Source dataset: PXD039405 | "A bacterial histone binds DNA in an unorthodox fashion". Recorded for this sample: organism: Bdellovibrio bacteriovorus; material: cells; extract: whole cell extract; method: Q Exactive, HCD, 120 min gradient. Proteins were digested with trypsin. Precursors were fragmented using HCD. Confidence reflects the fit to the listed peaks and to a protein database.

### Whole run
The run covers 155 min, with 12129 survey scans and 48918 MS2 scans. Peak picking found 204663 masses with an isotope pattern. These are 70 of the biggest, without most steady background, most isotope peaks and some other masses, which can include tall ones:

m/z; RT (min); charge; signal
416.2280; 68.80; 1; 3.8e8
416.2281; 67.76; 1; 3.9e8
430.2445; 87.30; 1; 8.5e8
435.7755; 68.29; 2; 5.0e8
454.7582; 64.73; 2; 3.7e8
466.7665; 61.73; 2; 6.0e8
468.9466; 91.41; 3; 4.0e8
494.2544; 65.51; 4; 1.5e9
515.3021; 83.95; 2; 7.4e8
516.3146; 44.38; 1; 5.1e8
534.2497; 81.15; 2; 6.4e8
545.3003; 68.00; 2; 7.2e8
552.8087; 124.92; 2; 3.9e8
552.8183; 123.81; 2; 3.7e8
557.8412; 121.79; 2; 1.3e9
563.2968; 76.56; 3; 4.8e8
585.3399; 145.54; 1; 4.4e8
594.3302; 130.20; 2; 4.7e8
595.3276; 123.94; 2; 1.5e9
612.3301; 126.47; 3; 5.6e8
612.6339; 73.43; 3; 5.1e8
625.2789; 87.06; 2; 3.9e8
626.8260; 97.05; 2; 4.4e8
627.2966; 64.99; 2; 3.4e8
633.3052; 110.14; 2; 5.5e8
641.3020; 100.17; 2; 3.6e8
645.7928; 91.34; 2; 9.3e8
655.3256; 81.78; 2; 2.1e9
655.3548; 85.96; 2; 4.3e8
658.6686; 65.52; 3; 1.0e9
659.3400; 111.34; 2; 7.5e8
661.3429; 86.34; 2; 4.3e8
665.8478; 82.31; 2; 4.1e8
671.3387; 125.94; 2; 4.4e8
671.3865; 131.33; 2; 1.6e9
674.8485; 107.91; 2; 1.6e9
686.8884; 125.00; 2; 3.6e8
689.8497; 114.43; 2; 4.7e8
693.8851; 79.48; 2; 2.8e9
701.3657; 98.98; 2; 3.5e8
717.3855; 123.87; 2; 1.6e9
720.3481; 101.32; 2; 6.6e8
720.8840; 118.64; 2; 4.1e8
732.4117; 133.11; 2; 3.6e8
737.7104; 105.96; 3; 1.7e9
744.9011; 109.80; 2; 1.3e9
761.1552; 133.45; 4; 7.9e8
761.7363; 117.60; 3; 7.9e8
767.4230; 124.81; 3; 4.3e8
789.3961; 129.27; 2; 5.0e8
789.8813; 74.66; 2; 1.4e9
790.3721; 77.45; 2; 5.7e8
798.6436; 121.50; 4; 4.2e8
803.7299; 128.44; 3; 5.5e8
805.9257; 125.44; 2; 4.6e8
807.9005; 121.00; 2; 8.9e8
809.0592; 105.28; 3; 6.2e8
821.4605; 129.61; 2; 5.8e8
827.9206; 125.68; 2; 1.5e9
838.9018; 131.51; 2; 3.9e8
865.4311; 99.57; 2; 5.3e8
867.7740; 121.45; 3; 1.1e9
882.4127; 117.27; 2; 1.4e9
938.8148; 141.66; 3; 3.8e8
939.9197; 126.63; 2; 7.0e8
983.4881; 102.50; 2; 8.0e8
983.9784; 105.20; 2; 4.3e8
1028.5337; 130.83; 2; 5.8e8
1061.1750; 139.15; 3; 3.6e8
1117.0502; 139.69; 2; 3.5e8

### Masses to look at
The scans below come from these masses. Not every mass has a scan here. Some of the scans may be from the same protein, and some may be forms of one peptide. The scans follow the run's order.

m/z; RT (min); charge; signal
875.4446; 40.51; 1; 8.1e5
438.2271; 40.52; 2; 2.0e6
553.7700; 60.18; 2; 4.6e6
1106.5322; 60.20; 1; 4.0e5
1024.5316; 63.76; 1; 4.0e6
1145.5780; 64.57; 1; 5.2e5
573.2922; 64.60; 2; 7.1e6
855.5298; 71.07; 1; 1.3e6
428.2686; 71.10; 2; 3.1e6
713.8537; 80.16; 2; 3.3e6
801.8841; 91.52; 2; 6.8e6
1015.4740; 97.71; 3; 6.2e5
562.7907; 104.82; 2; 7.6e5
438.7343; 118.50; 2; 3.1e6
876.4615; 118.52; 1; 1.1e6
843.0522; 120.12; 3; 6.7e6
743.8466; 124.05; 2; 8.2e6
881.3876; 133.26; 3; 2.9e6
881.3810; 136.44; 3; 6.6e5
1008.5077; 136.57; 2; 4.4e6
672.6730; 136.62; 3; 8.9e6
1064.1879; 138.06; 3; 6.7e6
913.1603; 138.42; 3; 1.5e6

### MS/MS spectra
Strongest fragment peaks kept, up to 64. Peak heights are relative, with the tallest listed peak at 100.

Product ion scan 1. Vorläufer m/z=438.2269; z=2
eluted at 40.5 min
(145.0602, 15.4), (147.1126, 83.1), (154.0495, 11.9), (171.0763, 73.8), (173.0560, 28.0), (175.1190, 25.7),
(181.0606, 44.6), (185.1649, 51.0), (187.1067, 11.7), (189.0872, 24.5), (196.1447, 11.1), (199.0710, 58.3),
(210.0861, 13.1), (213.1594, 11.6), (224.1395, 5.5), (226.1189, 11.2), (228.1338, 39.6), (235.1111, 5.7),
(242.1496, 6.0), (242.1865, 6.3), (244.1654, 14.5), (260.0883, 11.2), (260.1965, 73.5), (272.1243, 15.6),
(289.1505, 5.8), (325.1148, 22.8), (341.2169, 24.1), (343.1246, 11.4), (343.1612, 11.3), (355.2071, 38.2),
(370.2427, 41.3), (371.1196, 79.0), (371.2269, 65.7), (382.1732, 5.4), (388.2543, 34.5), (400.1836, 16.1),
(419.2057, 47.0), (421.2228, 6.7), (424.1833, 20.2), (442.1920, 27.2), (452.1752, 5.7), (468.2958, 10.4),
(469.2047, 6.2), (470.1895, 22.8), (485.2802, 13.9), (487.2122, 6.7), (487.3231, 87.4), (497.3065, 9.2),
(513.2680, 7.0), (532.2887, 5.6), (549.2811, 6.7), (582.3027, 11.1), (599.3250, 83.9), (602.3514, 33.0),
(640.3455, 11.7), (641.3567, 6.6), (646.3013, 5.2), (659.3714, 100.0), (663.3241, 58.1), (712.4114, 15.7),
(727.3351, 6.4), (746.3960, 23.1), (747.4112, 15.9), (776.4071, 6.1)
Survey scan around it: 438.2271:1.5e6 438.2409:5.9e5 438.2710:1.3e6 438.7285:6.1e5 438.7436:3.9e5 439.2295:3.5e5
Candidate: ESGDVQIK (99%)
Fragment matches:
(145.0602, 15.4) <internal-SG>, (147.1126, 83.1) <y1>, (154.0495, 11.9) <unassigned>, (171.0763, 73.8) <unassigned>, (173.0560, 28.0) <internal-GD>, (175.1190, 25.7) <unassigned>,
(181.0606, 44.6) <unassigned>, (185.1649, 51.0) <unassigned>, (187.1067, 11.7) <unassigned>, (189.0872, 24.5) <a2>, (196.1447, 11.1) <unassigned>, (199.0710, 58.3) <b2-H2O>,
(210.0861, 13.1) <unassigned>, (213.1594, 11.6) <unassigned>, (224.1395, 5.5) <unassigned>, (226.1189, 11.2) <unassigned>, (228.1338, 39.6) <internal-VQ>, (235.1111, 5.7) <unassigned>,
(242.1496, 6.0) <internal-QI>, (242.1865, 6.3) <y2-H2O>, (244.1654, 14.5) <y4^2>, (260.0883, 11.2) <internal-SGD>, (260.1965, 73.5) <y2>, (272.1243, 15.6) <internal-GDV>,
(289.1505, 5.8) <unassigned>, (325.1148, 22.8) <unassigned>, (341.2169, 24.1) <internal-VQI>, (343.1246, 11.4) <unassigned>, (343.1612, 11.3) <internal-DVQ>, (355.2071, 38.2) <unassigned>,
(370.2427, 41.3) <y3-H2O>, (371.1196, 79.0) <b4-H2O>, (371.2269, 65.7) <y3-NH3>, (382.1732, 5.4) <unassigned>, (388.2543, 34.5) <y3>, (400.1836, 16.1) <internal-GDVQ>,
(419.2057, 47.0) <unassigned>, (421.2228, 6.7) <unassigned>, (424.1833, 20.2) <unassigned>, (442.1920, 27.2) <unassigned>, (452.1752, 5.7) <unassigned>, (468.2958, 10.4) <unassigned>,
(469.2047, 6.2) <unassigned>, (470.1895, 22.8) <b5-H2O>, (485.2802, 13.9) <unassigned>, (487.2122, 6.7) <unassigned>, (487.3231, 87.4) <y4>, (497.3065, 9.2) <unassigned>,
(513.2680, 7.0) <unassigned>, (532.2887, 5.6) <unassigned>, (549.2811, 6.7) <unassigned>, (582.3027, 11.1) <unassigned>, (599.3250, 83.9) <unassigned>, (602.3514, 33.0) <y5>,
(640.3455, 11.7) <unassigned>, (641.3567, 6.6) <y6-H2O>, (646.3013, 5.2) <unassigned>, (659.3714, 100.0) <y6>, (663.3241, 58.1) <unassigned>, (712.4114, 15.7) <unassigned>,
(727.3351, 6.4) <unassigned>, (746.3960, 23.1) <y7>, (747.4112, 15.9) <unassigned>, (776.4071, 6.1) <unassigned>
Probable second peptide in the scan: VLNQM[+15.9949]VR, charge 2, m/z 438.24; its peaks: y1 175.1190, b2 213.1594, y3 421.2228, y4 549.2811, y5 663.3241, y6 776.4071

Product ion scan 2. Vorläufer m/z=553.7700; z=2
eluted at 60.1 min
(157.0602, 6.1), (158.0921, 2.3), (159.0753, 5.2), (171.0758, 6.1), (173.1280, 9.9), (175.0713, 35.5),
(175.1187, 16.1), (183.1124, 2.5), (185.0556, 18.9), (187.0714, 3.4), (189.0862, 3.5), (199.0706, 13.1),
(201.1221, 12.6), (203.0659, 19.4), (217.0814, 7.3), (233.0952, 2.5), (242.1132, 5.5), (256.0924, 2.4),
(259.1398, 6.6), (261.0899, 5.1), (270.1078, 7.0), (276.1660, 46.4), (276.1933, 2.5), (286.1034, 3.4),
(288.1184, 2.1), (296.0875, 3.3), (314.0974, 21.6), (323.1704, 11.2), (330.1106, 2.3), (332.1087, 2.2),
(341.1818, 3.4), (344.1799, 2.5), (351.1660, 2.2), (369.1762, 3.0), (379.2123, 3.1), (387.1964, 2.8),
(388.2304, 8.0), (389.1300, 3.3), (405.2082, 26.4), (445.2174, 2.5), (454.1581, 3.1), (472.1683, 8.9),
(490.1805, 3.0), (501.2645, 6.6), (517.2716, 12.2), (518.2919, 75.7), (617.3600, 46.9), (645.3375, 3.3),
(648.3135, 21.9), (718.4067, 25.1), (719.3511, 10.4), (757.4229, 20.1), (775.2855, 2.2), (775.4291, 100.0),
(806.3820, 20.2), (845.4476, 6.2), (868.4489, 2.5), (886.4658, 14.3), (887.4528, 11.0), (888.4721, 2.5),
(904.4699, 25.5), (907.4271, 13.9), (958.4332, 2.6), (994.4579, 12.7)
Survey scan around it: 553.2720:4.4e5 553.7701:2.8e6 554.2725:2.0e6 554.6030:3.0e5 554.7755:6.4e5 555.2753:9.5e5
Candidate: DSEGTVLETR (99%)
Fragment matches:
(157.0602, 6.1) <unassigned>, (158.0921, 2.3) <y1-NH3>, (159.0753, 5.2) <internal-GT>, (171.0758, 6.1) <unassigned>, (173.1280, 9.9) <internal-TV-CO>, (175.0713, 35.5) <a2>,
(175.1187, 16.1) <y1>, (183.1124, 2.5) <internal-TV-H2O>, (185.0556, 18.9) <b2-H2O>, (187.0714, 3.4) <internal-EG>, (189.0862, 3.5) <internal-SE-CO>, (199.0706, 13.1) <internal-SE-H2O>,
(201.1221, 12.6) <internal-TV>, (203.0659, 19.4) <b2>, (217.0814, 7.3) <internal-SE>, (233.0952, 2.5) <unassigned>, (242.1132, 5.5) <unassigned>, (256.0924, 2.4) <unassigned>,
(259.1398, 6.6) <y2-NH3>, (261.0899, 5.1) <unassigned>, (270.1078, 7.0) <internal-EGT-H2O>, (276.1660, 46.4) <y2>, (276.1933, 2.5) <unassigned>, (286.1034, 3.4) <unassigned>,
(288.1184, 2.1) <internal-EGT>, (296.0875, 3.3) <unassigned>, (314.0974, 21.6) <b3-H2O>, (323.1704, 11.2) <unassigned>, (330.1106, 2.3) <unassigned>, (332.1087, 2.2) <b3>,
(341.1818, 3.4) <unassigned>, (344.1799, 2.5) <internal-LET>, (351.1660, 2.2) <unassigned>, (369.1762, 3.0) <unassigned>, (379.2123, 3.1) <y7-H2O^2>, (387.1964, 2.8) <y3-H2O>,
(388.2304, 8.0) <unassigned>, (389.1300, 3.3) <b4>, (405.2082, 26.4) <y3>, (445.2174, 2.5) <unassigned>, (454.1581, 3.1) <unassigned>, (472.1683, 8.9) <b5-H2O>,
(490.1805, 3.0) <b5>, (501.2645, 6.6) <y4-NH3>, (517.2716, 12.2) <unassigned>, (518.2919, 75.7) <y4>, (617.3600, 46.9) <y5>, (645.3375, 3.3) <unassigned>,
(648.3135, 21.9) <unassigned>, (718.4067, 25.1) <y6>, (719.3511, 10.4) <unassigned>, (757.4229, 20.1) <y7-H2O>, (775.2855, 2.2) <unassigned>, (775.4291, 100.0) <y7>,
(806.3820, 20.2) <unassigned>, (845.4476, 6.2) <unassigned>, (868.4489, 2.5) <unassigned>, (886.4658, 14.3) <y8-H2O>, (887.4528, 11.0) <y8-NH3>, (888.4721, 2.5) <unassigned>,
(904.4699, 25.5) <y8>, (907.4271, 13.9) <unassigned>, (958.4332, 2.6) <unassigned>, (994.4579, 12.7) <unassigned>

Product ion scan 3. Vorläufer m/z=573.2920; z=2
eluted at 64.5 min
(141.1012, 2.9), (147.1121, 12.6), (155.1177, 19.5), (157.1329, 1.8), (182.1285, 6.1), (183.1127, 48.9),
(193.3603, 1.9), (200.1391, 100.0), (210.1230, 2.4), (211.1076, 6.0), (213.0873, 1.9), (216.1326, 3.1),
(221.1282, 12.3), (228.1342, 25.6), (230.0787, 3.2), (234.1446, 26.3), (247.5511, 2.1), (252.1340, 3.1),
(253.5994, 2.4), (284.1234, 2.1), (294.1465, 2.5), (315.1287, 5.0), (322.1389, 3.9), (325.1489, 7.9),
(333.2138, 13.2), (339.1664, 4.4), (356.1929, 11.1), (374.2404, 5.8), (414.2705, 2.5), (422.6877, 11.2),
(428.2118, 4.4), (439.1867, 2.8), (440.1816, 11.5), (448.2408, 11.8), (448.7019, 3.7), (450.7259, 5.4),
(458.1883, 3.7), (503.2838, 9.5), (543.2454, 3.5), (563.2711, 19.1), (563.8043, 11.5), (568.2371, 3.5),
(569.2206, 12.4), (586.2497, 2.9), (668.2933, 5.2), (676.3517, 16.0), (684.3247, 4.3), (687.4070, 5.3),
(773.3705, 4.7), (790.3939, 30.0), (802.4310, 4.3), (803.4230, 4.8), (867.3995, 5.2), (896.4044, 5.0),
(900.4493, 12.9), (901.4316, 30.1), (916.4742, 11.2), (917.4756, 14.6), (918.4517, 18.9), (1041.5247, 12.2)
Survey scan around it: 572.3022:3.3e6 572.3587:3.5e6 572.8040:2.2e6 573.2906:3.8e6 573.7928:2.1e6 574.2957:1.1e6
Candidate: NLQNLDDVSK (99%)
Fragment matches:
(141.1012, 2.9) <unassigned>, (147.1121, 12.6) <y1>, (155.1177, 19.5) <unassigned>, (157.1329, 1.8) <unassigned>, (182.1285, 6.1) <unassigned>, (183.1127, 48.9) <unassigned>,
(193.3603, 1.9) <unassigned>, (200.1391, 100.0) <a2>, (210.1230, 2.4) <b2-H2O>, (211.1076, 6.0) <b2-NH3>, (213.0873, 1.9) <unassigned>, (216.1326, 3.1) <y2-H2O>,
(221.1282, 12.3) <unassigned>, (228.1342, 25.6) <b2>, (230.0787, 3.2) <unassigned>, (234.1446, 26.3) <y2>, (247.5511, 2.1) <unassigned>, (252.1340, 3.1) <unassigned>,
(253.5994, 2.4) <unassigned>, (284.1234, 2.1) <unassigned>, (294.1465, 2.5) <unassigned>, (315.1287, 5.0) <unassigned>, (322.1389, 3.9) <unassigned>, (325.1489, 7.9) <unassigned>,
(333.2138, 13.2) <y3>, (339.1664, 4.4) <b3-NH3>, (356.1929, 11.1) <b3>, (374.2404, 5.8) <unassigned>, (414.2705, 2.5) <unassigned>, (422.6877, 11.2) <unassigned>,
(428.2118, 4.4) <unassigned>, (439.1867, 2.8) <unassigned>, (440.1816, 11.5) <unassigned>, (448.2408, 11.8) <y4>, (448.7019, 3.7) <unassigned>, (450.7259, 5.4) <y8-H2O^2>,
(458.1883, 3.7) <internal-NLDD>, (503.2838, 9.5) <unassigned>, (543.2454, 3.5) <unassigned>, (563.2711, 19.1) <y5>, (563.8043, 11.5) <unassigned>, (568.2371, 3.5) <unassigned>,
(569.2206, 12.4) <unassigned>, (586.2497, 2.9) <unassigned>, (668.2933, 5.2) <unassigned>, (676.3517, 16.0) <y6>, (684.3247, 4.3) <unassigned>, (687.4070, 5.3) <unassigned>,
(773.3705, 4.7) <y7-NH3>, (790.3939, 30.0) <y7>, (802.4310, 4.3) <unassigned>, (803.4230, 4.8) <unassigned>, (867.3995, 5.2) <unassigned>, (896.4044, 5.0) <unassigned>,
(900.4493, 12.9) <y8-H2O>, (901.4316, 30.1) <y8-NH3>, (916.4742, 11.2) <unassigned>, (917.4756, 14.6) <unassigned>, (918.4517, 18.9) <y8>, (1041.5247, 12.2) <unassigned>
Probable second peptide in the scan: QVNDIAENIK, charge 2, m/z 572.30; its peaks: y3 374.2404, y4 503.2838, y6 687.4070, y7 802.4310, y8 916.4742

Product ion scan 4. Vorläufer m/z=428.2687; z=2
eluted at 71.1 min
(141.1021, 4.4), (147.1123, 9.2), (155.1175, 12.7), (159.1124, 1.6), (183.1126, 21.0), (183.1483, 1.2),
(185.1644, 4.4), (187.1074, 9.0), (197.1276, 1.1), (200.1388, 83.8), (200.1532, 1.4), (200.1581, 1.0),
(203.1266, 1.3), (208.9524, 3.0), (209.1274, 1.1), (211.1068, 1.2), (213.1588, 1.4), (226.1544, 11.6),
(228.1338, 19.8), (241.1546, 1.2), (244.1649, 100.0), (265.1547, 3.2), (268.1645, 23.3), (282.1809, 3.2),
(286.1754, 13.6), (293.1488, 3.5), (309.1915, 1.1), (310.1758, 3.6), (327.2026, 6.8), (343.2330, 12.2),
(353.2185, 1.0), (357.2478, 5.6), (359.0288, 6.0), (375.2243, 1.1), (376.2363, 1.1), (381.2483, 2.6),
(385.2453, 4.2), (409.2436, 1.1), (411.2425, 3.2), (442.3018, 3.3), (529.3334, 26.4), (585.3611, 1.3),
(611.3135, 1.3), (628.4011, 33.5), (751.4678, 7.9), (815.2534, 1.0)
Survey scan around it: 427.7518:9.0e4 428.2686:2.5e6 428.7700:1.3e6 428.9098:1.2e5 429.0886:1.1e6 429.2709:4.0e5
Candidate: NLVSVVPK (99%)
Fragment matches:
(141.1021, 4.4) <unassigned>, (147.1123, 9.2) <y1>, (155.1175, 12.7) <unassigned>, (159.1124, 1.6) <internal-VS-CO>, (183.1126, 21.0) <unassigned>, (183.1483, 1.2) <unassigned>,
(185.1644, 4.4) <internal-LV-CO>, (187.1074, 9.0) <internal-VS>, (197.1276, 1.1) <internal-VP>, (200.1388, 83.8) <a2>, (200.1532, 1.4) <unassigned>, (200.1581, 1.0) <unassigned>,
(203.1266, 1.3) <unassigned>, (208.9524, 3.0) <unassigned>, (209.1274, 1.1) <unassigned>, (211.1068, 1.2) <b2-NH3>, (213.1588, 1.4) <internal-LV>, (226.1544, 11.6) <y2-H2O>,
(228.1338, 19.8) <b2>, (241.1546, 1.2) <unassigned>, (244.1649, 100.0) <y2>, (265.1547, 3.2) <unassigned>, (268.1645, 23.3) <internal-VSV-H2O>, (282.1809, 3.2) <unassigned>,
(286.1754, 13.6) <internal-VSV>, (293.1488, 3.5) <unassigned>, (309.1915, 1.1) <b3-H2O>, (310.1758, 3.6) <b3-NH3>, (327.2026, 6.8) <b3>, (343.2330, 12.2) <y3>,
(353.2185, 1.0) <unassigned>, (357.2478, 5.6) <unassigned>, (359.0288, 6.0) <unassigned>, (375.2243, 1.1) <unassigned>, (376.2363, 1.1) <unassigned>, (381.2483, 2.6) <unassigned>,
(385.2453, 4.2) <internal-VSVV>, (409.2436, 1.1) <unassigned>, (411.2425, 3.2) <unassigned>, (442.3018, 3.3) <y4>, (529.3334, 26.4) <y5>, (585.3611, 1.3) <unassigned>,
(611.3135, 1.3) <unassigned>, (628.4011, 33.5) <y6>, (751.4678, 7.9) <unassigned>, (815.2534, 1.0) <unassigned>

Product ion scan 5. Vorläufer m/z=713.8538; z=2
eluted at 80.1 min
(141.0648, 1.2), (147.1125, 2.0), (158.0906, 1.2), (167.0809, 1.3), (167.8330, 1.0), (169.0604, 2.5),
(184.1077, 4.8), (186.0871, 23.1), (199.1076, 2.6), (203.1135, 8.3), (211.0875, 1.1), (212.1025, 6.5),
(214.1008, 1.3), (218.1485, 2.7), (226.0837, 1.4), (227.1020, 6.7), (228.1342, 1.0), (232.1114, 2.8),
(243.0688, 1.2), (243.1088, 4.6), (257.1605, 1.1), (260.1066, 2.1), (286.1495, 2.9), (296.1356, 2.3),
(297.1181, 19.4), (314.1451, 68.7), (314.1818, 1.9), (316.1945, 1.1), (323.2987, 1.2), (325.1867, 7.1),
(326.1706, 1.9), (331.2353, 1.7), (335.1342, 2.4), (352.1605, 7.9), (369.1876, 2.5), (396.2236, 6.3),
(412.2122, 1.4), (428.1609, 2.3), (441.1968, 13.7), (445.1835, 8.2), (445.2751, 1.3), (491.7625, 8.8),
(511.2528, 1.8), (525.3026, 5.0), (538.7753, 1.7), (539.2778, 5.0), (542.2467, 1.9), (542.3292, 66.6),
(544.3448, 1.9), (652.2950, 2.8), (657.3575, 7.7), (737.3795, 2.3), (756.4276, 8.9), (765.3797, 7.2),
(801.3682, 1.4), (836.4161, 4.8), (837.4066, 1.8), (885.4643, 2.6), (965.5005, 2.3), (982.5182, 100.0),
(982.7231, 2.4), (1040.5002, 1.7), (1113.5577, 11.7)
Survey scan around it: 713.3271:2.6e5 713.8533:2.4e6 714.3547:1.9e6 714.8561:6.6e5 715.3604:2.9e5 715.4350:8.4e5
Candidate: ANQMPEVDPNLAK (99%)
Fragment matches:
(141.0648, 1.2) <unassigned>, (147.1125, 2.0) <y1>, (158.0906, 1.2) <a2>, (167.0809, 1.3) <unassigned>, (167.8330, 1.0) <unassigned>, (169.0604, 2.5) <b2-NH3>,
(184.1077, 4.8) <internal-PN-CO>, (186.0871, 23.1) <b2>, (199.1076, 2.6) <internal-PE-CO>, (203.1135, 8.3) <unassigned>, (211.0875, 1.1) <unassigned>, (212.1025, 6.5) <internal-PN>,
(214.1008, 1.3) <unassigned>, (218.1485, 2.7) <y2>, (226.0837, 1.4) <unassigned>, (227.1020, 6.7) <internal-PE>, (228.1342, 1.0) <internal-NL>, (232.1114, 2.8) <internal-QM-CO>,
(243.0688, 1.2) <unassigned>, (243.1088, 4.6) <internal-NQ>, (257.1605, 1.1) <unassigned>, (260.1066, 2.1) <internal-QM>, (286.1495, 2.9) <a3>, (296.1356, 2.3) <b3-H2O>,
(297.1181, 19.4) <b3-NH3>, (314.1451, 68.7) <b3>, (314.1818, 1.9) <unassigned>, (316.1945, 1.1) <unassigned>, (323.2987, 1.2) <unassigned>, (325.1867, 7.1) <internal-PNL>,
(326.1706, 1.9) <internal-PEV>, (331.2353, 1.7) <y3>, (335.1342, 2.4) <unassigned>, (352.1605, 7.9) <unassigned>, (369.1876, 2.5) <unassigned>, (396.2236, 6.3) <internal-PNLA>,
(412.2122, 1.4) <unassigned>, (428.1609, 2.3) <b4-NH3>, (441.1968, 13.7) <internal-PEVD>, (445.1835, 8.2) <b4>, (445.2751, 1.3) <y4>, (491.7625, 8.8) <y9^2>,
(511.2528, 1.8) <unassigned>, (525.3026, 5.0) <y5-NH3>, (538.7753, 1.7) <unassigned>, (539.2778, 5.0) <unassigned>, (542.2467, 1.9) <unassigned>, (542.3292, 66.6) <y5>,
(544.3448, 1.9) <unassigned>, (652.2950, 2.8) <internal-PEVDPN>, (657.3575, 7.7) <y6>, (737.3795, 2.3) <unassigned>, (756.4276, 8.9) <y7>, (765.3797, 7.2) <unassigned>,
(801.3682, 1.4) <unassigned>, (836.4161, 4.8) <unassigned>, (837.4066, 1.8) <unassigned>, (885.4643, 2.6) <y8>, (965.5005, 2.3) <y9-NH3>, (982.5182, 100.0) <y9>,
(982.7231, 2.4) <unassigned>, (1040.5002, 1.7) <unassigned>, (1113.5577, 11.7) <y10>

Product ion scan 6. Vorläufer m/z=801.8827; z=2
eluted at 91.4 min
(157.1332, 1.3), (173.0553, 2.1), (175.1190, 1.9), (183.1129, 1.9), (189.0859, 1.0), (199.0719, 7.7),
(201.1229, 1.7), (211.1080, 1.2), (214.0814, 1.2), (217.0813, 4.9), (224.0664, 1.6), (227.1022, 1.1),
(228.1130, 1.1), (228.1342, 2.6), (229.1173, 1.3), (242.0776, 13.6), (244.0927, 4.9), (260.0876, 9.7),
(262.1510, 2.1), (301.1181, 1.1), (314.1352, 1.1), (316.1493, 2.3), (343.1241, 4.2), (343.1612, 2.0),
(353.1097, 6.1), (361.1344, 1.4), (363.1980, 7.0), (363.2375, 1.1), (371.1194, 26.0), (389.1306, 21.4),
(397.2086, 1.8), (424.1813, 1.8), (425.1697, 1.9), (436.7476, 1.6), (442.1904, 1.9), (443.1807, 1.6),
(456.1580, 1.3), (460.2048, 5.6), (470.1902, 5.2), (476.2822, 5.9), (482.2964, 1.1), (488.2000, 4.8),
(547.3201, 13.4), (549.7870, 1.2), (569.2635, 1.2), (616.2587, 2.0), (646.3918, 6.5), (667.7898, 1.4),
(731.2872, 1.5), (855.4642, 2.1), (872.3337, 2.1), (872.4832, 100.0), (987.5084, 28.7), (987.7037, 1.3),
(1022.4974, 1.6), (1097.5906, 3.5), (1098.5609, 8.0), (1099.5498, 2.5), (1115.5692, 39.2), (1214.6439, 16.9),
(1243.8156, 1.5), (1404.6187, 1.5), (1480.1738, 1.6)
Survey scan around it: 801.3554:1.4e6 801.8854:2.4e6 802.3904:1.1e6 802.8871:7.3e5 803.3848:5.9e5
Candidate: DGSEVQDPEVALTSR (99%)
Fragment matches:
(157.1332, 1.3) <unassigned>, (173.0553, 2.1) <b2>, (175.1190, 1.9) <y1>, (183.1129, 1.9) <unassigned>, (189.0859, 1.0) <internal-TS>, (199.0719, 7.7) <internal-SE-H2O>,
(201.1229, 1.7) <internal-EV-CO>, (211.1080, 1.2) <internal-EV-H2O>, (214.0814, 1.2) <unassigned>, (217.0813, 4.9) <internal-SE>, (224.0664, 1.6) <unassigned>, (227.1022, 1.1) <internal-PE>,
(228.1130, 1.1) <unassigned>, (228.1342, 2.6) <internal-VQ>, (229.1173, 1.3) <internal-EV>, (242.0776, 13.6) <b3-H2O>, (244.0927, 4.9) <internal-QD>, (260.0876, 9.7) <b3>,
(262.1510, 2.1) <y2>, (301.1181, 1.1) <unassigned>, (314.1352, 1.1) <unassigned>, (316.1493, 2.3) <internal-SEV>, (343.1241, 4.2) <unassigned>, (343.1612, 2.0) <internal-VQD>,
(353.1097, 6.1) <unassigned>, (361.1344, 1.4) <a4>, (363.1980, 7.0) <y3>, (363.2375, 1.1) <unassigned>, (371.1194, 26.0) <b4-H2O>, (389.1306, 21.4) <b4>,
(397.2086, 1.8) <internal-PEVA>, (424.1813, 1.8) <unassigned>, (425.1697, 1.9) <unassigned>, (436.7476, 1.6) <y8^2>, (442.1904, 1.9) <unassigned>, (443.1807, 1.6) <unassigned>,
(456.1580, 1.3) <unassigned>, (460.2048, 5.6) <a5>, (470.1902, 5.2) <b5-H2O>, (476.2822, 5.9) <y4>, (482.2964, 1.1) <unassigned>, (488.2000, 4.8) <b5>,
(547.3201, 13.4) <y5>, (549.7870, 1.2) <unassigned>, (569.2635, 1.2) <unassigned>, (616.2587, 2.0) <b6>, (646.3918, 6.5) <y6>, (667.7898, 1.4) <unassigned>,
(731.2872, 1.5) <b7>, (855.4642, 2.1) <y8-NH3>, (872.3337, 2.1) <unassigned>, (872.4832, 100.0) <y8>, (987.5084, 28.7) <y9>, (987.7037, 1.3) <unassigned>,
(1022.4974, 1.6) <unassigned>, (1097.5906, 3.5) <unassigned>, (1098.5609, 8.0) <unassigned>, (1099.5498, 2.5) <unassigned>, (1115.5692, 39.2) <y10>, (1214.6439, 16.9) <y11>,
(1243.8156, 1.5) <unassigned>, (1404.6187, 1.5) <unassigned>, (1480.1738, 1.6) <unassigned>

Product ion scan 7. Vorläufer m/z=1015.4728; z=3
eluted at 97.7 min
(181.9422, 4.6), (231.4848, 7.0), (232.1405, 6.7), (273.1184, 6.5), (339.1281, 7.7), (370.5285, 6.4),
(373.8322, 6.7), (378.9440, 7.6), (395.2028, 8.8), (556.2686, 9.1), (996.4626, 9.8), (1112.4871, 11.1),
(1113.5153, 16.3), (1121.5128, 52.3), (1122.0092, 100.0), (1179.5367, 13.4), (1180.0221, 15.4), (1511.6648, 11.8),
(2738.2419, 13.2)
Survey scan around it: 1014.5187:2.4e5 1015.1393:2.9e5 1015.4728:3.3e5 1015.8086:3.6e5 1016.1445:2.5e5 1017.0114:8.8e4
Candidate: LSTSGQIDPGFGTDGVYNHTETGNTVYGR isolated at M+1 (60%)
Fragment matches:
(181.9422, 4.6) <unassigned>, (231.4848, 7.0) <unassigned>, (232.1405, 6.7) <y2>, (273.1184, 6.5) <internal-SGQ>, (339.1281, 7.7) <unassigned>, (370.5285, 6.4) <unassigned>,
(373.8322, 6.7) <unassigned>, (378.9440, 7.6) <unassigned>, (395.2028, 8.8) <y3>, (556.2686, 9.1) <b6-H2O>, (996.4626, 9.8) <y9>, (1112.4871, 11.1) <y21-H2O^2>,
(1113.5153, 16.3) <unassigned>, (1121.5128, 52.3) <y21^2>, (1122.0092, 100.0) <y21^2 M+1>, (1179.5367, 13.4) <unassigned>, (1180.0221, 15.4) <unassigned>, (1511.6648, 11.8) <y13>,
(2738.2419, 13.2) <unassigned>

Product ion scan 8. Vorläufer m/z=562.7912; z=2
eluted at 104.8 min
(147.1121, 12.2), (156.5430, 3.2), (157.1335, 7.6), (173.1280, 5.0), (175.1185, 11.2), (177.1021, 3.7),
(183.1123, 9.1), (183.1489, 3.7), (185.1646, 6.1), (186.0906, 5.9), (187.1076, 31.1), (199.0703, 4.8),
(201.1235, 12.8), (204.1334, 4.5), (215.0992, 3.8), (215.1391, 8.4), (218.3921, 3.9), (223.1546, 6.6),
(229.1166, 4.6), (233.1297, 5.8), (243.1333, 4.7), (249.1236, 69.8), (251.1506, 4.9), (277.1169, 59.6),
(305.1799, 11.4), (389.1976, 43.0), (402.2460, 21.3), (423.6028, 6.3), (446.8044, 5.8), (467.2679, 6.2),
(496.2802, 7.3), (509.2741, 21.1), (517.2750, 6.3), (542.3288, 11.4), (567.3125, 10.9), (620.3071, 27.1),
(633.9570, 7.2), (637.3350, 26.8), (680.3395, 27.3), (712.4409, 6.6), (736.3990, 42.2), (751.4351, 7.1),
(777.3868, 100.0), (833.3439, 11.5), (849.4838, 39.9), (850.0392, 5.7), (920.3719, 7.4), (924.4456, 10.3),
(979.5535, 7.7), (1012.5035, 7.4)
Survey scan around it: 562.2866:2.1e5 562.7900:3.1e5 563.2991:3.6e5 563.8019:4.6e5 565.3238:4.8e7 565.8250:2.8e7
Candidate: LSFPYDNLR (99%)
Fragment matches:
(147.1121, 12.2) <unassigned>, (156.5430, 3.2) <unassigned>, (157.1335, 7.6) <unassigned>, (173.1280, 5.0) <a2>, (175.1185, 11.2) <y1>, (177.1021, 3.7) <unassigned>,
(183.1123, 9.1) <b2-H2O>, (183.1489, 3.7) <unassigned>, (185.1646, 6.1) <unassigned>, (186.0906, 5.9) <unassigned>, (187.1076, 31.1) <unassigned>, (199.0703, 4.8) <unassigned>,
(201.1235, 12.8) <b2>, (204.1334, 4.5) <unassigned>, (215.0992, 3.8) <unassigned>, (215.1391, 8.4) <unassigned>, (218.3921, 3.9) <unassigned>, (223.1546, 6.6) <unassigned>,
(229.1166, 4.6) <unassigned>, (233.1297, 5.8) <unassigned>, (243.1333, 4.7) <unassigned>, (249.1236, 69.8) <unassigned>, (251.1506, 4.9) <unassigned>, (277.1169, 59.6) <unassigned>,
(305.1799, 11.4) <unassigned>, (389.1976, 43.0) <y6^2>, (402.2460, 21.3) <y3>, (423.6028, 6.3) <unassigned>, (446.8044, 5.8) <unassigned>, (467.2679, 6.2) <unassigned>,
(496.2802, 7.3) <unassigned>, (509.2741, 21.1) <unassigned>, (517.2750, 6.3) <y4>, (542.3288, 11.4) <unassigned>, (567.3125, 10.9) <unassigned>, (620.3071, 27.1) <unassigned>,
(633.9570, 7.2) <unassigned>, (637.3350, 26.8) <unassigned>, (680.3395, 27.3) <y5>, (712.4409, 6.6) <unassigned>, (736.3990, 42.2) <unassigned>, (751.4351, 7.1) <unassigned>,
(777.3868, 100.0) <y6>, (833.3439, 11.5) <unassigned>, (849.4838, 39.9) <unassigned>, (850.0392, 5.7) <unassigned>, (920.3719, 7.4) <unassigned>, (924.4456, 10.3) <y7>,
(979.5535, 7.7) <unassigned>, (1012.5035, 7.4) <unassigned>

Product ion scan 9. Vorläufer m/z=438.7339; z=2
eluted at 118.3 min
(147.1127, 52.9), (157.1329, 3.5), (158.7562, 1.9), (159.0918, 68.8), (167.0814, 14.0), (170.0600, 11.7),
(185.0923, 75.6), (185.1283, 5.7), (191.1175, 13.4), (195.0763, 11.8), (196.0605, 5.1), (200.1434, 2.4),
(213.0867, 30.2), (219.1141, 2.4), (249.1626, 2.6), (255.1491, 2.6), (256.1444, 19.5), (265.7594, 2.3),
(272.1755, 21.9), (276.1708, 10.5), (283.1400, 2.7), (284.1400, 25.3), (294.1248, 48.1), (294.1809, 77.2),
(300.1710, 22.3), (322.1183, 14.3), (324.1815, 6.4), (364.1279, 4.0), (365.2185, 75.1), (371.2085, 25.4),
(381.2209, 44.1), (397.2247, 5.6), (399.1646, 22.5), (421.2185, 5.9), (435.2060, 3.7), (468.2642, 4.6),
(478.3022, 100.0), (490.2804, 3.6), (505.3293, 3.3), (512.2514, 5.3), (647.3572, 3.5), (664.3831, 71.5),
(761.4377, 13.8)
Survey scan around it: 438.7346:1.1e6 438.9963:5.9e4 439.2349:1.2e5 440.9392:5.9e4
Candidate: DPWLAFK (99%)
Fragment matches:
(147.1127, 52.9) <y1>, (157.1329, 3.5) <internal-LA-CO>, (158.7562, 1.9) <unassigned>, (159.0918, 68.8) <immonium W>, (167.0814, 14.0) <unassigned>, (170.0600, 11.7) <unassigned>,
(185.0923, 75.6) <a2>, (185.1283, 5.7) <internal-LA>, (191.1175, 13.4) <internal-AF-CO>, (195.0763, 11.8) <b2-H2O>, (196.0605, 5.1) <unassigned>, (200.1434, 2.4) <unassigned>,
(213.0867, 30.2) <b2>, (219.1141, 2.4) <internal-AF>, (249.1626, 2.6) <unassigned>, (255.1491, 2.6) <unassigned>, (256.1444, 19.5) <internal-PW-CO>, (265.7594, 2.3) <unassigned>,
(272.1755, 21.9) <internal-WL-CO>, (276.1708, 10.5) <y2-H2O>, (283.1400, 2.7) <unassigned>, (284.1400, 25.3) <internal-PW>, (294.1248, 48.1) <unassigned>, (294.1809, 77.2) <y2>,
(300.1710, 22.3) <internal-WL>, (322.1183, 14.3) <unassigned>, (324.1815, 6.4) <y5-NH3^2>, (364.1279, 4.0) <unassigned>, (365.2185, 75.1) <y3>, (371.2085, 25.4) <internal-WLA>,
(381.2209, 44.1) <y6^2>, (397.2247, 5.6) <internal-PWL>, (399.1646, 22.5) <b3>, (421.2185, 5.9) <unassigned>, (435.2060, 3.7) <unassigned>, (468.2642, 4.6) <internal-PWLA>,
(478.3022, 100.0) <y4>, (490.2804, 3.6) <unassigned>, (505.3293, 3.3) <unassigned>, (512.2514, 5.3) <b4>, (647.3572, 3.5) <y5-NH3>, (664.3831, 71.5) <y5>,
(761.4377, 13.8) <y6>

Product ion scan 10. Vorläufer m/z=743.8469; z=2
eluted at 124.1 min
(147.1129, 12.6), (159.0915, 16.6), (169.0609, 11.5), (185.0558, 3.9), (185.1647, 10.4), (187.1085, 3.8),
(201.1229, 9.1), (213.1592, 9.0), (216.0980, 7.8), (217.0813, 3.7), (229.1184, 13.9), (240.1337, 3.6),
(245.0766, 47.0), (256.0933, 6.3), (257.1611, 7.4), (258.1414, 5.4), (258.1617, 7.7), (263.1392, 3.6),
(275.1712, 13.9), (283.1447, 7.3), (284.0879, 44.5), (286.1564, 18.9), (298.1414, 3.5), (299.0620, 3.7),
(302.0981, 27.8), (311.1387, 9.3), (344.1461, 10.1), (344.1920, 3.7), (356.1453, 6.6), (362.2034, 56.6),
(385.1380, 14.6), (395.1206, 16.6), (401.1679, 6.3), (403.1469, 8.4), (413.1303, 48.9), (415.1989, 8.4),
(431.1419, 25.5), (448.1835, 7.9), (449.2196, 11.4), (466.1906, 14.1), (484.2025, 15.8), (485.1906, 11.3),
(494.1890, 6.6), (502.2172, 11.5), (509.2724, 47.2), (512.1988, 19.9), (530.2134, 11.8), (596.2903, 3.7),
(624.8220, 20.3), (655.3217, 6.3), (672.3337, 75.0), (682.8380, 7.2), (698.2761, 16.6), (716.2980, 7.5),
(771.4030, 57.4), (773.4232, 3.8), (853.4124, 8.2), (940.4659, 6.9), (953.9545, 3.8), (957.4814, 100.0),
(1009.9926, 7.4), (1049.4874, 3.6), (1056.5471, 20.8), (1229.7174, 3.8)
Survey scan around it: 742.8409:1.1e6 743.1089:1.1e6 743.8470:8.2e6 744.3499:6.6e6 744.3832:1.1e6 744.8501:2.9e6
Candidate: EGDEVWVYFSQK (99%)
Fragment matches:
(147.1129, 12.6) <y1>, (159.0915, 16.6) <immonium W>, (169.0609, 11.5) <b2-H2O>, (185.0558, 3.9) <unassigned>, (185.1647, 10.4) <unassigned>, (187.1085, 3.8) <unassigned>,
(201.1229, 9.1) <internal-EV-CO>, (213.1592, 9.0) <unassigned>, (216.0980, 7.8) <internal-SQ>, (217.0813, 3.7) <internal-DE-CO>, (229.1184, 13.9) <internal-EV>, (240.1337, 3.6) <unassigned>,
(245.0766, 47.0) <internal-DE>, (256.0933, 6.3) <unassigned>, (257.1611, 7.4) <y2-H2O>, (258.1414, 5.4) <y2-NH3>, (258.1617, 7.7) <internal-VW-CO>, (263.1392, 3.6) <internal-VY>,
(275.1712, 13.9) <y2>, (283.1447, 7.3) <internal-YF-CO>, (284.0879, 44.5) <b3-H2O>, (286.1564, 18.9) <internal-VW>, (298.1414, 3.5) <unassigned>, (299.0620, 3.7) <unassigned>,
(302.0981, 27.8) <b3>, (311.1387, 9.3) <internal-YF>, (344.1461, 10.1) <internal-DEV>, (344.1920, 3.7) <y3-H2O>, (356.1453, 6.6) <unassigned>, (362.2034, 56.6) <y3>,
(385.1380, 14.6) <unassigned>, (395.1206, 16.6) <unassigned>, (401.1679, 6.3) <internal-GDEV>, (403.1469, 8.4) <a4>, (413.1303, 48.9) <b4-H2O>, (415.1989, 8.4) <internal-EVW>,
(431.1419, 25.5) <b4>, (448.1835, 7.9) <unassigned>, (449.2196, 11.4) <internal-WVY>, (466.1906, 14.1) <unassigned>, (484.2025, 15.8) <unassigned>, (485.1906, 11.3) <unassigned>,
(494.1890, 6.6) <unassigned>, (502.2172, 11.5) <a5>, (509.2724, 47.2) <y4>, (512.1988, 19.9) <b5-H2O>, (530.2134, 11.8) <b5>, (596.2903, 3.7) <internal-WVYF>,
(624.8220, 20.3) <unassigned>, (655.3217, 6.3) <unassigned>, (672.3337, 75.0) <y5>, (682.8380, 7.2) <unassigned>, (698.2761, 16.6) <b6-H2O>, (716.2980, 7.5) <unassigned>,
(771.4030, 57.4) <y6>, (773.4232, 3.8) <unassigned>, (853.4124, 8.2) <unassigned>, (940.4659, 6.9) <unassigned>, (953.9545, 3.8) <unassigned>, (957.4814, 100.0) <y7>,
(1009.9926, 7.4) <unassigned>, (1049.4874, 3.6) <unassigned>, (1056.5471, 20.8) <y8>, (1229.7174, 3.8) <unassigned>

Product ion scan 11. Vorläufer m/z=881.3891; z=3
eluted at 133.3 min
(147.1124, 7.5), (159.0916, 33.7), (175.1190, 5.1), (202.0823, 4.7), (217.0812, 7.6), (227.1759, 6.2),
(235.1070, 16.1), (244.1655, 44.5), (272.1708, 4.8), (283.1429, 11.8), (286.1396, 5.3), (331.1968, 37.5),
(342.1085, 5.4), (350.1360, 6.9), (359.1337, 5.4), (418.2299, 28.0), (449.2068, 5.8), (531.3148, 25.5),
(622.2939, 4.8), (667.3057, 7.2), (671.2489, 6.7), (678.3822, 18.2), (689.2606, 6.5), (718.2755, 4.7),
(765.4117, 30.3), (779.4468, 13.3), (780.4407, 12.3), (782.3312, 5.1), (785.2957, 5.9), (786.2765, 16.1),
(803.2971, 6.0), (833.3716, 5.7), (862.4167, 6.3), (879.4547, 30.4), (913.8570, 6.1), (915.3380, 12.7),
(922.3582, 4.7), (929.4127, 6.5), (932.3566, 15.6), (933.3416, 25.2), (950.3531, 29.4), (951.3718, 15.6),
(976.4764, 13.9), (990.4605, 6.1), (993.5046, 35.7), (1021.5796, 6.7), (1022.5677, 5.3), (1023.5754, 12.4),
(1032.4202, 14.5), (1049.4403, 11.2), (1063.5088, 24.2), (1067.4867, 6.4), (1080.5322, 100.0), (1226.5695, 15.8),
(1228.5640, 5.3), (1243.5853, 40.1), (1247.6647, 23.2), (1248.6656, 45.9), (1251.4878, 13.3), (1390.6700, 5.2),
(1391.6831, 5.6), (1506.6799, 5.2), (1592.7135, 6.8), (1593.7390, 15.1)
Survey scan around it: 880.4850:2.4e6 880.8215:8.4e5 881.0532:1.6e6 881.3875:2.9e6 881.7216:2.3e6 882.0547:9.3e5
Candidate: TDWGDNGGFVSDFYSNNSFLSSPK isolated at M+1 (99%)
Fragment matches:
(147.1124, 7.5) <y1>, (159.0916, 33.7) <immonium W>, (175.1190, 5.1) <unassigned>, (202.0823, 4.7) <internal-SN>, (217.0812, 7.6) <b2>, (227.1759, 6.2) <unassigned>,
(235.1070, 16.1) <internal-SF>, (244.1655, 44.5) <y2>, (272.1708, 4.8) <unassigned>, (283.1429, 11.8) <unassigned>, (286.1396, 5.3) <unassigned>, (331.1968, 37.5) <y3>,
(342.1085, 5.4) <unassigned>, (350.1360, 6.9) <internal-SDF>, (359.1337, 5.4) <internal-DWG>, (418.2299, 28.0) <y4>, (449.2068, 5.8) <unassigned>, (531.3148, 25.5) <y5>,
(622.2939, 4.8) <y11^2>, (667.3057, 7.2) <unassigned>, (671.2489, 6.7) <b6-H2O>, (678.3822, 18.2) <y6>, (689.2606, 6.5) <b6>, (718.2755, 4.7) <unassigned>,
(765.4117, 30.3) <y7>, (779.4468, 13.3) <unassigned>, (780.4407, 12.3) <unassigned>, (782.3312, 5.1) <unassigned>, (785.2957, 5.9) <b8-H2O>, (786.2765, 16.1) <b8-NH3>,
(803.2971, 6.0) <b8>, (833.3716, 5.7) <unassigned>, (862.4167, 6.3) <y8-NH3>, (879.4547, 30.4) <y8>, (913.8570, 6.1) <unassigned>, (915.3380, 12.7) <unassigned>,
(922.3582, 4.7) <unassigned>, (929.4127, 6.5) <unassigned>, (932.3566, 15.6) <b9-H2O>, (933.3416, 25.2) <b9-NH3>, (950.3531, 29.4) <b9>, (951.3718, 15.6) <unassigned>,
(976.4764, 13.9) <y9-NH3>, (990.4605, 6.1) <unassigned>, (993.5046, 35.7) <y9>, (1021.5796, 6.7) <unassigned>, (1022.5677, 5.3) <unassigned>, (1023.5754, 12.4) <unassigned>,
(1032.4202, 14.5) <b10-NH3>, (1049.4403, 11.2) <b10>, (1063.5088, 24.2) <y10-NH3>, (1067.4867, 6.4) <unassigned>, (1080.5322, 100.0) <y10>, (1226.5695, 15.8) <y11-NH3>,
(1228.5640, 5.3) <unassigned>, (1243.5853, 40.1) <y11>, (1247.6647, 23.2) <unassigned>, (1248.6656, 45.9) <unassigned>, (1251.4878, 13.3) <b12>, (1390.6700, 5.2) <y12>,
(1391.6831, 5.6) <y12 M+1>, (1506.6799, 5.2) <unassigned>, (1592.7135, 6.8) <y14>, (1593.7390, 15.1) <unassigned>

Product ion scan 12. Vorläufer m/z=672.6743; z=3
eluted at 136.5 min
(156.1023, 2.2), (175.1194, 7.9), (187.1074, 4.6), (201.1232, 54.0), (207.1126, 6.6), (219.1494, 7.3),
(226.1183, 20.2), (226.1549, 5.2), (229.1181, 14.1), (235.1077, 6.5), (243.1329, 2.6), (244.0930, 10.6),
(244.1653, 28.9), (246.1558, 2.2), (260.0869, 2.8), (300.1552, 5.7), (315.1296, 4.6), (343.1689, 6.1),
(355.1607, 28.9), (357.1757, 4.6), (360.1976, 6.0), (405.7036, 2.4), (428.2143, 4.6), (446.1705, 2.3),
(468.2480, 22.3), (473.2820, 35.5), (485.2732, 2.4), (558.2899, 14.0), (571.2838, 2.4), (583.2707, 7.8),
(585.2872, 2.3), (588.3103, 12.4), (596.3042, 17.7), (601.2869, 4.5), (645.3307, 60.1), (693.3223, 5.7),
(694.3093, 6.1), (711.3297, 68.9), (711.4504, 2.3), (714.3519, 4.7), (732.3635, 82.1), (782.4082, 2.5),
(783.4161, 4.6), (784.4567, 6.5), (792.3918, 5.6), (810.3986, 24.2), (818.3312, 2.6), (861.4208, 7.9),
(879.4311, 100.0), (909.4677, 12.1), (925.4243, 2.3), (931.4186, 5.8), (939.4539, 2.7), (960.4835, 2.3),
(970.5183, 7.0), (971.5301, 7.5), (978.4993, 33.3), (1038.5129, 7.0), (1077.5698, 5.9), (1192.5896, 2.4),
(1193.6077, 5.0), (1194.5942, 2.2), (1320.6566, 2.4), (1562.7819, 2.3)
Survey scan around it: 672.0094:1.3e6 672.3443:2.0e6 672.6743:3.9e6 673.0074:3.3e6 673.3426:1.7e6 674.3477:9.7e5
Candidate: DIPQELQDVVFSGDLNAR (99%)
Fragment matches:
(156.1023, 2.2) <unassigned>, (175.1194, 7.9) <y1>, (187.1074, 4.6) <unassigned>, (201.1232, 54.0) <a2>, (207.1126, 6.6) <internal-FS-CO>, (219.1494, 7.3) <unassigned>,
(226.1183, 20.2) <internal-PQ>, (226.1549, 5.2) <unassigned>, (229.1181, 14.1) <b2>, (235.1077, 6.5) <internal-FS>, (243.1329, 2.6) <internal-EL>, (244.0930, 10.6) <internal-QD>,
(244.1653, 28.9) <unassigned>, (246.1558, 2.2) <y2>, (260.0869, 2.8) <internal-SGD>, (300.1552, 5.7) <unassigned>, (315.1296, 4.6) <unassigned>, (343.1689, 6.1) <y3-NH3>,
(355.1607, 28.9) <internal-PQE>, (357.1757, 4.6) <internal-LQD>, (360.1976, 6.0) <y3>, (405.7036, 2.4) <unassigned>, (428.2143, 4.6) <unassigned>, (446.1705, 2.3) <unassigned>,
(468.2480, 22.3) <internal-IPQE>, (473.2820, 35.5) <y4>, (485.2732, 2.4) <unassigned>, (558.2899, 14.0) <unassigned>, (571.2838, 2.4) <y5-NH3>, (583.2707, 7.8) <b5>,
(585.2872, 2.3) <unassigned>, (588.3103, 12.4) <y5>, (596.3042, 17.7) <internal-PQELQ>, (601.2869, 4.5) <unassigned>, (645.3307, 60.1) <y6>, (693.3223, 5.7) <unassigned>,
(694.3093, 6.1) <unassigned>, (711.3297, 68.9) <internal-PQELQD>, (711.4504, 2.3) <unassigned>, (714.3519, 4.7) <y7-H2O>, (732.3635, 82.1) <y7>, (782.4082, 2.5) <unassigned>,
(783.4161, 4.6) <unassigned>, (784.4567, 6.5) <unassigned>, (792.3918, 5.6) <unassigned>, (810.3986, 24.2) <unassigned>, (818.3312, 2.6) <unassigned>, (861.4208, 7.9) <y8-H2O>,
(879.4311, 100.0) <y8>, (909.4677, 12.1) <unassigned>, (925.4243, 2.3) <unassigned>, (931.4186, 5.8) <unassigned>, (939.4539, 2.7) <unassigned>, (960.4835, 2.3) <y9-H2O>,
(970.5183, 7.0) <unassigned>, (971.5301, 7.5) <unassigned>, (978.4993, 33.3) <y9>, (1038.5129, 7.0) <b9>, (1077.5698, 5.9) <y10>, (1192.5896, 2.4) <y11>,
(1193.6077, 5.0) <unassigned>, (1194.5942, 2.2) <unassigned>, (1320.6566, 2.4) <y12>, (1562.7819, 2.3) <y14>

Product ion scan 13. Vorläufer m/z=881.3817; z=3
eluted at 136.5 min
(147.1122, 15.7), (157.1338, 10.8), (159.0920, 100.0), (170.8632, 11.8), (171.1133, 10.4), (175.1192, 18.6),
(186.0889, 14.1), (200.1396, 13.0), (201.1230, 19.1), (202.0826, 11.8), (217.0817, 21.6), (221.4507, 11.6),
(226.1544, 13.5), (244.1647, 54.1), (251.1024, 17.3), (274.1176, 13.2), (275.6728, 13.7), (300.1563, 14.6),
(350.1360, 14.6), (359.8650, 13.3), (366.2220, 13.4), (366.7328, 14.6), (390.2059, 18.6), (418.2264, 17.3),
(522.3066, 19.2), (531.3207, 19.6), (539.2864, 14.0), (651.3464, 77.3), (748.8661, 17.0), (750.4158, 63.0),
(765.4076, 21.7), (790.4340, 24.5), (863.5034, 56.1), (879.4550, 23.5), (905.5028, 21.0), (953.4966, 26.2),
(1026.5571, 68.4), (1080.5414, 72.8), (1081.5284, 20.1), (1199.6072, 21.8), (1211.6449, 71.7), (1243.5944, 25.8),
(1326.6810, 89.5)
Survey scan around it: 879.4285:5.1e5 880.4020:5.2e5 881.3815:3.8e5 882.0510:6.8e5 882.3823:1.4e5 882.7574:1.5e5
Candidate: TDWGDN[+0.9840]GGFVSDFYSNNSFLSSPK (90%)
Fragment matches:
(147.1122, 15.7) <y1>, (157.1338, 10.8) <unassigned>, (159.0920, 100.0) <immonium W>, (170.8632, 11.8) <unassigned>, (171.1133, 10.4) <unassigned>, (175.1192, 18.6) <unassigned>,
(186.0889, 14.1) <unassigned>, (200.1396, 13.0) <unassigned>, (201.1230, 19.1) <unassigned>, (202.0826, 11.8) <unassigned>, (217.0817, 21.6) <b2>, (221.4507, 11.6) <unassigned>,
(226.1544, 13.5) <y2-H2O>, (244.1647, 54.1) <y2>, (251.1024, 17.3) <unassigned>, (274.1176, 13.2) <unassigned>, (275.6728, 13.7) <unassigned>, (300.1563, 14.6) <unassigned>,
(350.1360, 14.6) <internal-SDF>, (359.8650, 13.3) <unassigned>, (366.2220, 13.4) <unassigned>, (366.7328, 14.6) <unassigned>, (390.2059, 18.6) <unassigned>, (418.2264, 17.3) <y4>,
(522.3066, 19.2) <unassigned>, (531.3207, 19.6) <unassigned>, (539.2864, 14.0) <unassigned>, (651.3464, 77.3) <unassigned>, (748.8661, 17.0) <unassigned>, (750.4158, 63.0) <unassigned>,
(765.4076, 21.7) <y7>, (790.4340, 24.5) <unassigned>, (863.5034, 56.1) <unassigned>, (879.4550, 23.5) <y8>, (905.5028, 21.0) <unassigned>, (953.4966, 26.2) <unassigned>,
(1026.5571, 68.4) <unassigned>, (1080.5414, 72.8) <unassigned>, (1081.5284, 20.1) <unassigned>, (1199.6072, 21.8) <unassigned>, (1211.6449, 71.7) <unassigned>, (1243.5944, 25.8) <y11>,
(1326.6810, 89.5) <unassigned>

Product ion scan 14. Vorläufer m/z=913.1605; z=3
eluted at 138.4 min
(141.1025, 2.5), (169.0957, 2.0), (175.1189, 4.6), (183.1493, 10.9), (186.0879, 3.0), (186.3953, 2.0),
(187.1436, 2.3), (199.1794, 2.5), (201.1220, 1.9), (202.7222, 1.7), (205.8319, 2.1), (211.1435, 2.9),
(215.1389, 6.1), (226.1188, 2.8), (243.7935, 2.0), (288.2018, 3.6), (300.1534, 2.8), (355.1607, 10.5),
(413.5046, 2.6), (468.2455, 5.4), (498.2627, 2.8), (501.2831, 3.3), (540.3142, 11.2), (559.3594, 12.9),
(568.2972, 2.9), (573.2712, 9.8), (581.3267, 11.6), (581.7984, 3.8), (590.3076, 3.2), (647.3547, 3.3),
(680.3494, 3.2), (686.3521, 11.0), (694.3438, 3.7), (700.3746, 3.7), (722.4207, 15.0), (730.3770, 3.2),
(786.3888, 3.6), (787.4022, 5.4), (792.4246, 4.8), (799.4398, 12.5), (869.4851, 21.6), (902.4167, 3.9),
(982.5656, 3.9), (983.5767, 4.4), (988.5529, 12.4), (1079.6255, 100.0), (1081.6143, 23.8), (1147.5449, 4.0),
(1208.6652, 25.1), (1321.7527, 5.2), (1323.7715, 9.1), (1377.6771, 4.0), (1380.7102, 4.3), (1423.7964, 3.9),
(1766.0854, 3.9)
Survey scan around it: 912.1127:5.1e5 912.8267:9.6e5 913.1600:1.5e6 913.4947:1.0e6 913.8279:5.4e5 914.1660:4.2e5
Candidate: FAPAGEIITAGQGTTLEPLFYSALIR isolated at M+1 (90%)
Fragment matches:
(141.1025, 2.5) <internal-AP-CO>, (169.0957, 2.0) <internal-AP>, (175.1189, 4.6) <y1>, (183.1493, 10.9) <internal-PL-CO>, (186.0879, 3.0) <internal-GQ>, (186.3953, 2.0) <unassigned>,
(187.1436, 2.3) <internal-IT-CO>, (199.1794, 2.5) <unassigned>, (201.1220, 1.9) <unassigned>, (202.7222, 1.7) <unassigned>, (205.8319, 2.1) <unassigned>, (211.1435, 2.9) <internal-PL>,
(215.1389, 6.1) <internal-IT>, (226.1188, 2.8) <internal-PAG>, (243.7935, 2.0) <unassigned>, (288.2018, 3.6) <y2>, (300.1534, 2.8) <internal-GEI>, (355.1607, 10.5) <internal-PAGE>,
(413.5046, 2.6) <unassigned>, (468.2455, 5.4) <internal-PAGEI>, (498.2627, 2.8) <unassigned>, (501.2831, 3.3) <unassigned>, (540.3142, 11.2) <y9^2>, (559.3594, 12.9) <y5>,
(568.2972, 2.9) <unassigned>, (573.2712, 9.8) <b6>, (581.3267, 11.6) <internal-PAGEII>, (581.7984, 3.8) <unassigned>, (590.3076, 3.2) <unassigned>, (647.3547, 3.3) <unassigned>,
(680.3494, 3.2) <unassigned>, (686.3521, 11.0) <b7>, (694.3438, 3.7) <unassigned>, (700.3746, 3.7) <unassigned>, (722.4207, 15.0) <y6>, (730.3770, 3.2) <unassigned>,
(786.3888, 3.6) <unassigned>, (787.4022, 5.4) <unassigned>, (792.4246, 4.8) <unassigned>, (799.4398, 12.5) <b8>, (869.4851, 21.6) <y7>, (902.4167, 3.9) <unassigned>,
(982.5656, 3.9) <y8>, (983.5767, 4.4) <y8 M+1>, (988.5529, 12.4) <unassigned>, (1079.6255, 100.0) <y9>, (1081.6143, 23.8) <unassigned>, (1147.5449, 4.0) <unassigned>,
(1208.6652, 25.1) <y10>, (1321.7527, 5.2) <y11>, (1323.7715, 9.1) <unassigned>, (1377.6771, 4.0) <unassigned>, (1380.7102, 4.3) <unassigned>, (1423.7964, 3.9) <unassigned>,
(1766.0854, 3.9) <unassigned>

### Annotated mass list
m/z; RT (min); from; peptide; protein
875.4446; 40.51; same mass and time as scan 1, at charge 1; ESGDVQIK; Peptidase C39-like domain-containing protein (Q6MP16)
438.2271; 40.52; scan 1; ESGDVQIK; Peptidase C39-like domain-containing protein (Q6MP16)
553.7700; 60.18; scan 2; DSEGTVLETR; Peptidase C39-like domain-containing protein (Q6MP16)
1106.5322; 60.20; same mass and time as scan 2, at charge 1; DSEGTVLETR; Peptidase C39-like domain-containing protein (Q6MP16)
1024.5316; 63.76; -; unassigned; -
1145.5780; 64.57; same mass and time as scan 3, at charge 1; NLQNLDDVSK; Peptidase C39-like domain-containing protein (Q6MP16)
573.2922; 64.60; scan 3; NLQNLDDVSK; Peptidase C39-like domain-containing protein (Q6MP16)
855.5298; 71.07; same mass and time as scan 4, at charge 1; NLVSVVPK; Peptidase C39-like domain-containing protein (Q6MP16)
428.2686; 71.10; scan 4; NLVSVVPK; Peptidase C39-like domain-containing protein (Q6MP16)
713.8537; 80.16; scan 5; ANQMPEVDPNLAK; Peptidase C39-like domain-containing protein (Q6MP16)
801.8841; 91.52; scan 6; DGSEVQDPEVALTSR; Peptidase C39-like domain-containing protein (Q6MP16)
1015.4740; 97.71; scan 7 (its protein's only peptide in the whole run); LSTSGQIDPGFGTDGVYNHTETGNTVYGR isolated at M+1 (uncertain); Uncharacterized protein (Q6MKP2), if the peptide is right (rests on one peptide)
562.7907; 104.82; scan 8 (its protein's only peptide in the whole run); LSFPYDNLR; Uncharacterized protein (Q6MKP2) (rests on one peptide)
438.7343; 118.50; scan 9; DPWLAFK; Peptidase C39-like domain-containing protein (Q6MP16)
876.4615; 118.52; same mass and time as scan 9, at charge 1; DPWLAFK; Peptidase C39-like domain-containing protein (Q6MP16)
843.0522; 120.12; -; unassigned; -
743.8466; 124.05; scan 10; EGDEVWVYFSQK; Peptidase C39-like domain-containing protein (Q6MP16)
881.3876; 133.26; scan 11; TDWGDNGGFVSDFYSNNSFLSSPK isolated at M+1; Peptidase C39-like domain-containing protein (Q6MP16)
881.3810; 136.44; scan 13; TDWGDN[+0.9840]GGFVSDFYSNNSFLSSPK; Peptidase C39-like domain-containing protein (Q6MP16)
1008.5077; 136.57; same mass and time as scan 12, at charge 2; DIPQELQDVVFSGDLNAR; Peptidase C39-like domain-containing protein (Q6MP16)
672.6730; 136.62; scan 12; DIPQELQDVVFSGDLNAR; Peptidase C39-like domain-containing protein (Q6MP16)
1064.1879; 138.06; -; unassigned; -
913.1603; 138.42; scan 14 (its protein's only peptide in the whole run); FAPAGEIITAGQGTTLEPLFYSALIR isolated at M+1; Uncharacterized protein (Q6MKP2) (rests on one peptide)

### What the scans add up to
- Scans 1, 2, 3, 4, 5, 6, 9, 10, 11, 12 and 13: 10 peptides of Peptidase C39-like domain-containing protein (Bd1053, Q6MP16). These scans cover residues 24-41, 52-69, 95-113, 116-130, 157-169, 199-208 and 329-360 of its 380 residues.
- Scans 8 and 14: 2 peptides of Uncharacterized protein (Bd2346, Q6MKP2). These scans cover residues 380-388 and 427-452 of its 855 residues. Scan 7 may belong here too.